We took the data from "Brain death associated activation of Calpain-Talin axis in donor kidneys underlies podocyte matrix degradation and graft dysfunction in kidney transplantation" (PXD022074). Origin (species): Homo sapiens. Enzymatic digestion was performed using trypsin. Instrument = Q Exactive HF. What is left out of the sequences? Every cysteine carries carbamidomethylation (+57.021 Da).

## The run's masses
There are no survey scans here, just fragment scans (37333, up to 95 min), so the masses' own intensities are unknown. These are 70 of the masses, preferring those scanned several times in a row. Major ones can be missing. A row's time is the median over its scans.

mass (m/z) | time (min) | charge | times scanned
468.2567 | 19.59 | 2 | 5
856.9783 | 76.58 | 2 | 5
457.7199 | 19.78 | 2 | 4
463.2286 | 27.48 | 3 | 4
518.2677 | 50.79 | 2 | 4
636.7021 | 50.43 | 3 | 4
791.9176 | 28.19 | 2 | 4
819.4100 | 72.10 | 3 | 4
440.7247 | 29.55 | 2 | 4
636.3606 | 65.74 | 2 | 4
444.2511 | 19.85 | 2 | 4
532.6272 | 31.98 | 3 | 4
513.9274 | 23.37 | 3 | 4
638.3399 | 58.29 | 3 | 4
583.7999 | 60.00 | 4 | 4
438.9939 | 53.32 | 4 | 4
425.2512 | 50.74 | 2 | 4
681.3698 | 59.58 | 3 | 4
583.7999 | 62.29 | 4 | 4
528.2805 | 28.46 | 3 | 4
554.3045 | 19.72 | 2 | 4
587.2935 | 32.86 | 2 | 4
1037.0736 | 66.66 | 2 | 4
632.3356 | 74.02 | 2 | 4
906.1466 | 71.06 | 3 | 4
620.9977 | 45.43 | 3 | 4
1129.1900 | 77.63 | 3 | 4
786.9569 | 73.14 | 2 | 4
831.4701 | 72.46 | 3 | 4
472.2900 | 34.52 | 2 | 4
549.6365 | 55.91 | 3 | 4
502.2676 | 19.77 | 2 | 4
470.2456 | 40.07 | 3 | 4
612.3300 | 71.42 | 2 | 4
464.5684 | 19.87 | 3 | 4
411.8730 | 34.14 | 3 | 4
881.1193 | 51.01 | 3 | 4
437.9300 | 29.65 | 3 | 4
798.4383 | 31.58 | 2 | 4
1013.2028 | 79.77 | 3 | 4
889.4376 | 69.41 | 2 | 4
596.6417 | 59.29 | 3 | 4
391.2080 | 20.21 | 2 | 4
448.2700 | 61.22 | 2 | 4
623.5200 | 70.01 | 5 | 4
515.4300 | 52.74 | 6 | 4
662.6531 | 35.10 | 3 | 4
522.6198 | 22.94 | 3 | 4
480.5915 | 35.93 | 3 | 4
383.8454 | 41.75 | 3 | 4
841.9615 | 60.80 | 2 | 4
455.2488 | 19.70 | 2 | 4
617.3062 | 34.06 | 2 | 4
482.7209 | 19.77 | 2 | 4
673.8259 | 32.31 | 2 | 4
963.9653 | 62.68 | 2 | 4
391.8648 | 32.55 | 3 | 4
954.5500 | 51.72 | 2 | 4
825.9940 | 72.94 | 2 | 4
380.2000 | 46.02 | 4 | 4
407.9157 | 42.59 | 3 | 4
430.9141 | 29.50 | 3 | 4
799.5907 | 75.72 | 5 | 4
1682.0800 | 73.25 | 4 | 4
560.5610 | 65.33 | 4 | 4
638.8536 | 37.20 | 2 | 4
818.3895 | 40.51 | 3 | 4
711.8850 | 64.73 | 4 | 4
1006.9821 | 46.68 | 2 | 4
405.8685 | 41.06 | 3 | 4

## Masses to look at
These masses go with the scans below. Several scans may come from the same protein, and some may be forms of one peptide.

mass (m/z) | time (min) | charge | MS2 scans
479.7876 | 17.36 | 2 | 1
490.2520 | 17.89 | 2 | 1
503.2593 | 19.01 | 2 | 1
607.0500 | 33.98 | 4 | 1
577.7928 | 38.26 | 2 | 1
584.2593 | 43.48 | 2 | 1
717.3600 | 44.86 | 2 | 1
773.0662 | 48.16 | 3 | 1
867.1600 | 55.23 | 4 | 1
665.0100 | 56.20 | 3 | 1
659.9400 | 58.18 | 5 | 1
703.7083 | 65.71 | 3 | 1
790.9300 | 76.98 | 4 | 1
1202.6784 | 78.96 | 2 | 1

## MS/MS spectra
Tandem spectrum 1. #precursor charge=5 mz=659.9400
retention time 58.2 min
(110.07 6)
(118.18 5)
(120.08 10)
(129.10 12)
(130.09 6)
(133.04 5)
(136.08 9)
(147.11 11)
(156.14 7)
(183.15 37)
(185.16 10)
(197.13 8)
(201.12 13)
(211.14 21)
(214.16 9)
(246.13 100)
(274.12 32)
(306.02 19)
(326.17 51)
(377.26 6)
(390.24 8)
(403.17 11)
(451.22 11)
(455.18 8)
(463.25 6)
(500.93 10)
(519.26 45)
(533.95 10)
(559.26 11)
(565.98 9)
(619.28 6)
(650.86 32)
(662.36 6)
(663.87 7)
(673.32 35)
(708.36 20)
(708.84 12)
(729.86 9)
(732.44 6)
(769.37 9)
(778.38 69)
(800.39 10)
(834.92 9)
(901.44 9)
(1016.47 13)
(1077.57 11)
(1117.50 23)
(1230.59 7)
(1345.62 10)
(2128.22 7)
Peptide: CLEN[Deamidated]GNLKEKDILVLPLDLTDTGSHEAATK [moderate, 65%]; CLENGN[Deamidated]LKEKDILVLPLDLTDTGSHEAATK [very low, 15%]; CLENGNLKEKDILVLPLDLTDTGSHEAATK with an M+1 precursor [very low, 10%]
Annotated peaks for the first candidate: {"a2": 246.13, "y15++": 778.38, "internal-PLD": 326.17, "y15+++": 519.26, "internal-LP-CO": 183.15, "y13++": 673.32, "b2": 274.12, "y11": 1117.50, "internal-LP": 211.14, "b12++": 708.36, "y10": 1016.47, "y1-H2O": 129.10, "b3": 403.17, "y11++": 559.26, "y9++": 451.22, "y1": 147.11, "y13": 1345.62, "y8": 800.39, "y14++": 729.86, "y16++": 834.92, "y15-H2O++": 769.37, "y9": 901.44, "y4": 390.24, "y12": 1230.59, "immonium H": 110.07, "y1-NH3": 130.09, "a1": 133.04}

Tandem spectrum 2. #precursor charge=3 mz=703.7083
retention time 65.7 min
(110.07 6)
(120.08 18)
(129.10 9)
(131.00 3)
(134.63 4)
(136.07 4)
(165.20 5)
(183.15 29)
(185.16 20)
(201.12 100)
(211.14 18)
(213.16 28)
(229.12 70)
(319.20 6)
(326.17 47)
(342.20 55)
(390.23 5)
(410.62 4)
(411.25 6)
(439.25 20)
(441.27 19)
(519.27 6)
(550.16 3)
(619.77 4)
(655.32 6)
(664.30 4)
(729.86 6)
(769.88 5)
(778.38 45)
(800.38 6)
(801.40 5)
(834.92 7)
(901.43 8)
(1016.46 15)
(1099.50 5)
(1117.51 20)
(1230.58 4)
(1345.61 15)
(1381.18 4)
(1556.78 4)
Peptide: DILVLPLDLTDTGSHEAATK [very high, 99%]
Annotated peaks: {"a2": 201.12, "b2": 229.12, "b3": 342.20, "internal-PLD": 326.17, "y15++": 778.38, "internal-LP-CO": 183.15, "internal-LV": 213.16, "internal-LPLD": 439.25, "y11": 1117.51, "internal-LV-CO": 185.16, "b4": 441.27, "internal-LP": 211.14, "y10": 1016.46, "y13": 1345.61, "y1-H2O": 129.10, "y9": 901.43, "y16++": 834.92, "y14++": 729.86, "y8": 800.38, "immonium H": 110.07, "y3": 319.20, "y15-NH3++": 769.88, "y4": 390.23, "y11-H2O": 1099.50, "y13-H2O++": 664.30, "y12": 1230.58}

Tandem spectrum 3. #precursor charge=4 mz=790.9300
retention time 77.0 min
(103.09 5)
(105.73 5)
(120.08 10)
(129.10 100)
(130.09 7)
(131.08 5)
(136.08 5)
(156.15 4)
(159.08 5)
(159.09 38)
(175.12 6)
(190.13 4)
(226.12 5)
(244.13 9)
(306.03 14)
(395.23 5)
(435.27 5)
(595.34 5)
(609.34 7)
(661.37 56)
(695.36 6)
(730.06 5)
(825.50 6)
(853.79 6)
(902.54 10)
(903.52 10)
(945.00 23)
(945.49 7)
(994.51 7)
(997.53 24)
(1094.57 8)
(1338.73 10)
Peptide: SAKDSLAWLSLVKEELGDEWLKPELFR with an M+1 precursor [high, 90%]
Annotated peaks: {"y5": 661.37, "immonium W": 159.09, "y15++": 945.00, "y7": 902.54, "immonium F": 120.08, "internal-KD": 244.13, "y18++": 1094.57, "y9++": 609.34, "y11++": 695.36, "y1": 175.12, "b2": 159.08, "y6++": 395.23, "y18+++": 730.06, "a2": 131.08, "y3": 435.27}

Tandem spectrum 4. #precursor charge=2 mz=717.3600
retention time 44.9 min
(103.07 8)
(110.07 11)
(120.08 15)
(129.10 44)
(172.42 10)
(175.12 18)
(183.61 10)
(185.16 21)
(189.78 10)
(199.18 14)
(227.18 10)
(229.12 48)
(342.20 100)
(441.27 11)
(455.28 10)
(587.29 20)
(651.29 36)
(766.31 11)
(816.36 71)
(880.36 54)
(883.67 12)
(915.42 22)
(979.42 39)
Peptide: IDILVNN[Deamidated]GGM[Oxidation]SQR [very high, 99%]
Annotated peaks: {"b3": 342.20, "y8-CH4SO": 816.36, "y8": 880.36, "b2": 229.12, "y9": 979.42, "y6": 651.29, "y6-CH4SO": 587.29, "y1": 175.12, "internal-IL-CO": 199.18, "internal-DILV": 441.27, "y7": 766.31, "internal-IL": 227.18, "b4": 455.28}

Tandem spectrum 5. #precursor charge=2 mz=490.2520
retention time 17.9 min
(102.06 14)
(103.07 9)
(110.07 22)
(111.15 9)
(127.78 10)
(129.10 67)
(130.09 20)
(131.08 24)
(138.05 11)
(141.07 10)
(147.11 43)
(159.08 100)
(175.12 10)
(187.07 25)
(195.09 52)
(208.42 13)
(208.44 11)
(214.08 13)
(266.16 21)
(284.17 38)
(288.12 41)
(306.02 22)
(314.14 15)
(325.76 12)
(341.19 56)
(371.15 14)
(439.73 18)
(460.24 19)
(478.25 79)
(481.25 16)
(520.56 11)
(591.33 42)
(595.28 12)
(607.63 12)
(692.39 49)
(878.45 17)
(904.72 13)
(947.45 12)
Peptide: TGETIHGHK [very high, 99%]
Annotated peaks: {"b2": 159.08, "y4": 478.25, "y1-H2O": 129.10, "y3": 341.19, "internal-HG": 195.09, "y6": 692.39, "y1": 147.11, "y5": 591.33, "b3": 288.12, "y2": 284.17, "internal-GE": 187.07, "a2": 131.08, "immonium H": 110.07, "y2-H2O": 266.16, "y1-NH3": 130.09, "y4-H2O": 460.24, "y8++": 439.73, "y8": 878.45, "parent-H2O++": 481.25, "immonium E": 102.06, "b4-H2O": 371.15, "b2-H2O": 141.07}

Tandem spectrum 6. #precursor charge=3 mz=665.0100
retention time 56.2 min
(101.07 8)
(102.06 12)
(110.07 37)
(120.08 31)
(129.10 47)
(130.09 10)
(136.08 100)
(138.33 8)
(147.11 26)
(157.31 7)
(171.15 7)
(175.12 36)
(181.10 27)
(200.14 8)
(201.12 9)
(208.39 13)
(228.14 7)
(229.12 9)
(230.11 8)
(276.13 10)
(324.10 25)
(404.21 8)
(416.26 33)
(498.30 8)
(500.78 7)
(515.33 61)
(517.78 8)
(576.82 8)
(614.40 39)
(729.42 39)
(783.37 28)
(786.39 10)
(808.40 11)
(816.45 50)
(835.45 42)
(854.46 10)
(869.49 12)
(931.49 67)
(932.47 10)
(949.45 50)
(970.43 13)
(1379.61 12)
Peptide: YCIRLENLDSDVVQLR [very high, 99%]
Annotated peaks: {"immonium Y": 136.08, "y8": 931.49, "y4": 515.33, "b7": 949.45, "y7": 816.45, "y6": 729.42, "y5": 614.40, "y1": 175.12, "y3": 416.26, "b2": 324.10, "immonium E": 102.06, "b11": 1379.61, "internal-LD": 229.12, "internal-LD-CO": 201.12, "y4-NH3": 498.30, "immonium Q": 101.07}

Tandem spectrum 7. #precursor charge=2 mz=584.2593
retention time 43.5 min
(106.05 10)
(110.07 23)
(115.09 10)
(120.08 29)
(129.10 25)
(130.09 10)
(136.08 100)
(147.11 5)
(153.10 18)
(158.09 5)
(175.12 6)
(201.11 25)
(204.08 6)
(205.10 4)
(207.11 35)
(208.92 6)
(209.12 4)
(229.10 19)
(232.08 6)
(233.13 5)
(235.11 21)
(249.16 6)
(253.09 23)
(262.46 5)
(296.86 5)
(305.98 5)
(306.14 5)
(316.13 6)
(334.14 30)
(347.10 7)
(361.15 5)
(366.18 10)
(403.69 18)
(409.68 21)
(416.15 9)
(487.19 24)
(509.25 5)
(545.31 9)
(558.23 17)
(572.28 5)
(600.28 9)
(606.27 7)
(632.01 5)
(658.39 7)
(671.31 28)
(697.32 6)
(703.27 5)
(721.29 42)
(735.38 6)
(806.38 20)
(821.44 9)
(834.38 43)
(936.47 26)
Peptide: YAAYHDLPMS [very high, 99%]
Annotated peaks: {"immonium Y": 136.08, "b7": 834.38, "b6": 721.29, "a2": 207.11, "y3": 334.14, "internal-PM-CO": 201.11, "internal-AYHD": 487.19, "immonium H": 110.07, "internal-HD": 253.09, "b2": 235.11, "a7": 806.38, "internal-PM": 229.10, "y1": 106.05, "internal-HDL": 366.18, "internal-YHD": 416.15, "b5": 606.27, "y3-H2O": 316.13, "b3": 306.14, "b6++": 361.15}

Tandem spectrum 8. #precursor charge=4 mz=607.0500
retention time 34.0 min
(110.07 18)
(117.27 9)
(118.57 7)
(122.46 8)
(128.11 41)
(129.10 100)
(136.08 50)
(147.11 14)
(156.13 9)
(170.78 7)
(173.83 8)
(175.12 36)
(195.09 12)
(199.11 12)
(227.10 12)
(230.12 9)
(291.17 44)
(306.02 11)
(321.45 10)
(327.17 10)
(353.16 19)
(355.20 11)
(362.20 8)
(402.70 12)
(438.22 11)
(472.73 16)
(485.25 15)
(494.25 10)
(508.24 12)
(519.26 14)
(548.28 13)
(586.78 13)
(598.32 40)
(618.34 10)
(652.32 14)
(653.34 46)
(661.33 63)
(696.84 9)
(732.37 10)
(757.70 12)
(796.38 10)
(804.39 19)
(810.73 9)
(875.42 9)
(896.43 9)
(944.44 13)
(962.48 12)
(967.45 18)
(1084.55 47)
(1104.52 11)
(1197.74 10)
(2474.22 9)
Peptide: [Acetyl]-LYDRDVASAAPEKAENPAGHGSK [moderate, 80%]
Annotated peaks: {"y1-H2O": 129.10, "y13++": 661.33, "immonium Y": 136.08, "y7": 653.34, "y3": 291.17, "a1": 128.11, "b6": 804.39, "b5++": 353.16, "immonium H": 110.07, "y10": 967.45, "b8-H2O++": 472.73, "y5": 485.25, "y13-H2O++": 652.32, "y1": 147.11, "y11++": 548.28, "b8-H2O": 944.44, "b9-H2O++": 508.24, "b6++": 402.70, "internal-GH": 195.09, "b8": 962.48, "internal-PE": 227.10, "internal-PE-CO": 199.11, "internal-PEK": 355.20, "b10": 1104.52, "b7++": 438.22, "y7++": 327.17, "y15++": 732.37, "b7": 875.42, "y14++": 696.84, "y9": 896.43}

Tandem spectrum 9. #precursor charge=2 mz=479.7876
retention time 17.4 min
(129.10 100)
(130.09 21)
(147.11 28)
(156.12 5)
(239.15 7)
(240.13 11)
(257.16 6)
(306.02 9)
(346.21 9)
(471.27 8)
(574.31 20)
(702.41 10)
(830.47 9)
Peptide: KQKVEAQK [very high, 99%]
Annotated peaks: {"y1-H2O": 129.10, "y1": 147.11, "y1-NH3": 130.09, "y5": 574.31, "b2-NH3": 240.13, "y6": 702.41, "y7": 830.47, "y3": 346.21, "parent-NH3++": 471.27, "b2-H2O": 239.15, "b2": 257.16}

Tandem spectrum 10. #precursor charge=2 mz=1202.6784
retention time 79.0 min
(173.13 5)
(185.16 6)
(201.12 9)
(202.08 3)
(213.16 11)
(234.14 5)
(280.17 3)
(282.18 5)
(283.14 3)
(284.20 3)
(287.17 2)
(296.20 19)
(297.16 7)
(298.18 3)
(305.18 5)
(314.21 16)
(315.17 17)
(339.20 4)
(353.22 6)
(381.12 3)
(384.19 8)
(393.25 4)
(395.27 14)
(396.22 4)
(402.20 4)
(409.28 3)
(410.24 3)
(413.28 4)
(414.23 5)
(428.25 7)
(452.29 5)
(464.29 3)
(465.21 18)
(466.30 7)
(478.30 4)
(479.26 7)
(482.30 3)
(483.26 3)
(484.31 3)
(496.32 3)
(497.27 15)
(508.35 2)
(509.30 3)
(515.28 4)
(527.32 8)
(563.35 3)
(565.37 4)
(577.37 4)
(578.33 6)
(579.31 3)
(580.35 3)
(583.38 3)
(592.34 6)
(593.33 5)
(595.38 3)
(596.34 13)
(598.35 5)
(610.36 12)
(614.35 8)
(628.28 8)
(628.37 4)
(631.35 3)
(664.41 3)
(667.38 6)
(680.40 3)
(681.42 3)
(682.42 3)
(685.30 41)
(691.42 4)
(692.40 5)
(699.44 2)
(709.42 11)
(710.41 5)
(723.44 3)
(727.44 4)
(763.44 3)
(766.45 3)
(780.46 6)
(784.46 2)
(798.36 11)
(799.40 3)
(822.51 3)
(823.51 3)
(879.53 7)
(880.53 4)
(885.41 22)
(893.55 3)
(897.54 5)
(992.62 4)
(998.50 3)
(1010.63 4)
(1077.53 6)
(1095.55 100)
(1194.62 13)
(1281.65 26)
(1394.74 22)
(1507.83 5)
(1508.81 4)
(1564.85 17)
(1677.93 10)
Peptide: IVTVNSILGIISVPLSIGYCASK [very high, 99%]
Annotated peaks: {"y10": 1095.55, "y6": 685.30, "y12": 1281.65, "y8": 885.41, "y13": 1394.74, "b3-H2O": 296.20, "y4": 465.21, "y15": 1564.85, "internal-TVN": 315.17, "b3": 314.21, "b4-H2O": 395.27, "y11": 1194.62, "b6-H2O": 596.34, "b7-H2O": 709.42, "b2": 213.16, "y16": 1677.93, "internal-VT": 201.12, "y5": 628.28, "b5": 527.32, "b6": 614.35, "internal-NSIL": 428.25, "b9-H2O": 879.53, "internal-TVN-H2O": 297.16, "a2": 185.16, "b9": 897.54, "y2": 234.14, "internal-VT-CO": 173.13, "y3": 305.18, "b7-NH3": 710.41, "internal-VTVN": 414.23, "y14": 1507.83, "b7": 727.44, "b4": 413.28, "b10-H2O": 992.62, "internal-TVNS": 402.20, "b10": 1010.63, "internal-PLS-H2O": 280.17, "b5-H2O": 509.30, "internal-NS": 202.08, "internal-PLSIGY": 631.35, "internal-ILG": 284.20, "internal-PLS": 298.18, "b8-H2O": 822.51, "internal-GYC": 381.12, "y9": 998.50, "y3-H2O": 287.17, "a7": 699.44}

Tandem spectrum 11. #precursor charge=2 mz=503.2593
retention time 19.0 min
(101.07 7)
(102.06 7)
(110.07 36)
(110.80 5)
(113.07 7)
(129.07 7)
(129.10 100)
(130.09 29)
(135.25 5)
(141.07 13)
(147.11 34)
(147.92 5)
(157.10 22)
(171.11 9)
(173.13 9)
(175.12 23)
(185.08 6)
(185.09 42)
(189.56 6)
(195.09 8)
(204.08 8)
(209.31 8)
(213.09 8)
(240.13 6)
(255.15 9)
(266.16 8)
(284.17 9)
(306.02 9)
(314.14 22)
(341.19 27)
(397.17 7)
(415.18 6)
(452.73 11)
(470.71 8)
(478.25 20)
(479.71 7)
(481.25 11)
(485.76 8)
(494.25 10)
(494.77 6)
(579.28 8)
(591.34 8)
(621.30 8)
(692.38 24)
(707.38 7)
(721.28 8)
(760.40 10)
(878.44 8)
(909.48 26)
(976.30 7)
Compared with scan 5, this peptide measures about 26.01 Da heavier. The peaks in common include that scan's y1, y2, y3, y4, y5 and y6. Shifted by that mass: scan 5's b2 to 185.09, b3 to 314.14.
Peptide: [Delta:H(2)C(2)]-TGETIHGHK [high, 85%]
Annotated peaks: {"y1-H2O": 129.10, "b2": 185.09, "immonium H": 110.07, "y1": 147.11, "y1-NH3": 130.09, "y3": 341.19, "y6": 692.38, "b3": 314.14, "a2": 157.10, "y4": 478.25, "parent-H2O++": 494.25, "y2": 284.17, "y5": 591.34, "internal-HG": 195.09, "y2-H2O": 266.16, "b4-H2O": 397.17, "immonium E": 102.06, "b4": 415.18}

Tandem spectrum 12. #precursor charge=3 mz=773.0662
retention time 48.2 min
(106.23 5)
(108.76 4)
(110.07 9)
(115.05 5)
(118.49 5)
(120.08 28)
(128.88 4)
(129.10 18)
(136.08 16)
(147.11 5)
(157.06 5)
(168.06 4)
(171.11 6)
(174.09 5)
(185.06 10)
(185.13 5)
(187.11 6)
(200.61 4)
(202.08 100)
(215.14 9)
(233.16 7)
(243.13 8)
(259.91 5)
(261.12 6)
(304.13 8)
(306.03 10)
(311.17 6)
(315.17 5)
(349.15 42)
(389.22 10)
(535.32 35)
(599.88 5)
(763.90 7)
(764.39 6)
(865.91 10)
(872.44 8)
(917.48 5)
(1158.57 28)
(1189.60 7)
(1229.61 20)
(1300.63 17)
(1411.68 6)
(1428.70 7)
Peptide: SNFIAAVSVQAAGTQSSYPYKK [high, 90%]
Annotated peaks: {"b2": 202.08, "b3": 349.15, "y4": 535.32, "immonium F": 120.08, "y10": 1158.57, "y11": 1229.61, "y1-H2O": 129.10, "y12": 1300.63, "immonium Y": 136.08, "b2-NH3": 185.06, "internal-PYK": 389.22, "y7": 872.44, "y13": 1428.70, "internal-YP": 261.12, "internal-VS": 187.11, "y13-NH3": 1411.68, "y14++": 764.39, "internal-AV": 171.11, "internal-SVQ": 315.17, "internal-IA": 185.13, "y1": 147.11, "a2": 174.09}

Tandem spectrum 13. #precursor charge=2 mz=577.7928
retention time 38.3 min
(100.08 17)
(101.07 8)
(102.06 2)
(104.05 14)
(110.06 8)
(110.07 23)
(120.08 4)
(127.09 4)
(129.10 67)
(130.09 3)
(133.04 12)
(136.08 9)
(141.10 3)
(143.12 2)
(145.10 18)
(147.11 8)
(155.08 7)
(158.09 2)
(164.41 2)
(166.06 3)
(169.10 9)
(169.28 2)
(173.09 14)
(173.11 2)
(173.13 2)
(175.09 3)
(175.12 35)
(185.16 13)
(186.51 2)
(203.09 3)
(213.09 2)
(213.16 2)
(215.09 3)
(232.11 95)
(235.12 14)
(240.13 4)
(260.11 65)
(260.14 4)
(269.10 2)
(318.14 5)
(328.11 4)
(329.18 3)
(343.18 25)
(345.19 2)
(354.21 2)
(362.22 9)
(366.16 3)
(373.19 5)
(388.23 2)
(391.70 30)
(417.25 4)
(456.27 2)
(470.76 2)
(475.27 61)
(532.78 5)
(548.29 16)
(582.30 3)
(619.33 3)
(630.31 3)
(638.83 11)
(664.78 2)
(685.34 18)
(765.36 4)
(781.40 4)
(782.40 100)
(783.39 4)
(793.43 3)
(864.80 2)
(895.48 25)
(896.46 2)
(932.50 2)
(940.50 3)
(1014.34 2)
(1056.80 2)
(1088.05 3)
Peptide: CVLPHMIER [very high, 99%]
Annotated peaks: {"y6": 782.40, "a2": 232.11, "b2": 260.11, "y1": 175.12, "y6++": 391.70, "y7": 895.48, "y5++": 343.18, "immonium H": 110.07, "y5": 685.34, "y4": 548.29, "internal-PH": 235.12, "immonium M": 104.05, "internal-VL-CO": 185.16, "a1": 133.04, "b3": 373.19, "y3": 417.25, "internal-PHM": 366.16, "y1-NH3": 158.09, "immonium E": 102.06, "internal-VL": 213.16, "internal-HM": 269.10, "a3": 345.19}

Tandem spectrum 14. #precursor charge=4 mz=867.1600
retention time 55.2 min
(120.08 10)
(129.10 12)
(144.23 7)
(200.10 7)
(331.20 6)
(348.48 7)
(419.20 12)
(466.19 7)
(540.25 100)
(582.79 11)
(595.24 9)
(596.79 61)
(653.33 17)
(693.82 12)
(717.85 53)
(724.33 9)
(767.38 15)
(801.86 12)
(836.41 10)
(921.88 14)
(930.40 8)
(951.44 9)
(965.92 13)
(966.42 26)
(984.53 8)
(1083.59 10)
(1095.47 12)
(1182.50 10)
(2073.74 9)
Peptide: NENVDRHVDLLEVAQETDGFSGSDLKEMCR with an M+2 precursor [high, 90%]
Annotated peaks: {"b9++": 540.25, "b10++": 596.79, "b12++": 717.85, "y17++ M+1": 966.42, "b11++": 653.33, "b13++": 767.38, "y16-NH3++": 921.88, "y17++": 965.92, "y12++": 693.82, "y9": 1095.47, "y14++": 801.86, "immonium F": 120.08, "y10": 1182.50, "y6": 836.41, "y7": 951.44, "y4": 595.24, "y16++": 930.40, "internal-AQ": 200.10, "y3": 466.19}

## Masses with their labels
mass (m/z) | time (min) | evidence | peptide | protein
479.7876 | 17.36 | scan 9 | KQKVEAQK | ATAD1
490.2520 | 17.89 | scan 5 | TGETIHGHK | RBKS
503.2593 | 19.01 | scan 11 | [Delta:H(2)C(2)]-TGETIHGHK | RBKS
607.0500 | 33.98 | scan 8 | [Acetyl]-LYDRDVASAAPEKAENPAGHGSK (uncertain) | POLDIP2, if the peptide is right
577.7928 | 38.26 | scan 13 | CVLPHMIER | DHRS7
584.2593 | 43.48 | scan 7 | YAAYHDLPMS | DERA
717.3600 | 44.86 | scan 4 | IDILVNN[Deamidated]GGM[Oxidation]SQR | DHRS7
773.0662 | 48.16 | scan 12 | SNFIAAVSVQAAGTQSSYPYKK | RBKS
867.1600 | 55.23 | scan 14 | NENVDRHVDLLEVAQETDGFSGSDLKEMCR with an M+2 precursor | ATAD1
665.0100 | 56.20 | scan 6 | YCIRLENLDSDVVQLR | POLDIP2
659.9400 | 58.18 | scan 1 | CLEN[Deamidated]GNLKEKDILVLPLDLTDTGSHEAATK (uncertain) | DHRS7
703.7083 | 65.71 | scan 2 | DILVLPLDLTDTGSHEAATK | DHRS7
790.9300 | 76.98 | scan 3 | SAKDSLAWLSLVKEELGDEWLKPELFR with an M+1 precursor | DERA
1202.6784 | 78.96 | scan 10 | IVTVNSILGIISVPLSIGYCASK | DHRS7

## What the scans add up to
- Scans 1, 2, 4, 10 and 13: 5 peptides of Dehydrogenase/reductase SDR family member 7 (DHRS7, Q9Y394). These scans cover residues 94-123, 132-144, 172-180 and 185-207 of its 339 residues.
- Scans 3 and 7: 2 peptides of Deoxyribose-phosphate aldolase (DERA, Q9Y315). These scans cover residues 261-287 and 309-318 of its 318 residues.
- Scans 5, 11 and 12: 2 peptides of Ribokinase (RBKS, Q9H477). These scans cover residues 38-46 and 294-315 of its 322 residues.
- Scans 9 and 14: 2 peptides of Outer mitochondrial transmembrane helix translocase (ATAD1, Q8NBU5). These scans cover residues 46-53 and 275-304 of its 361 residues.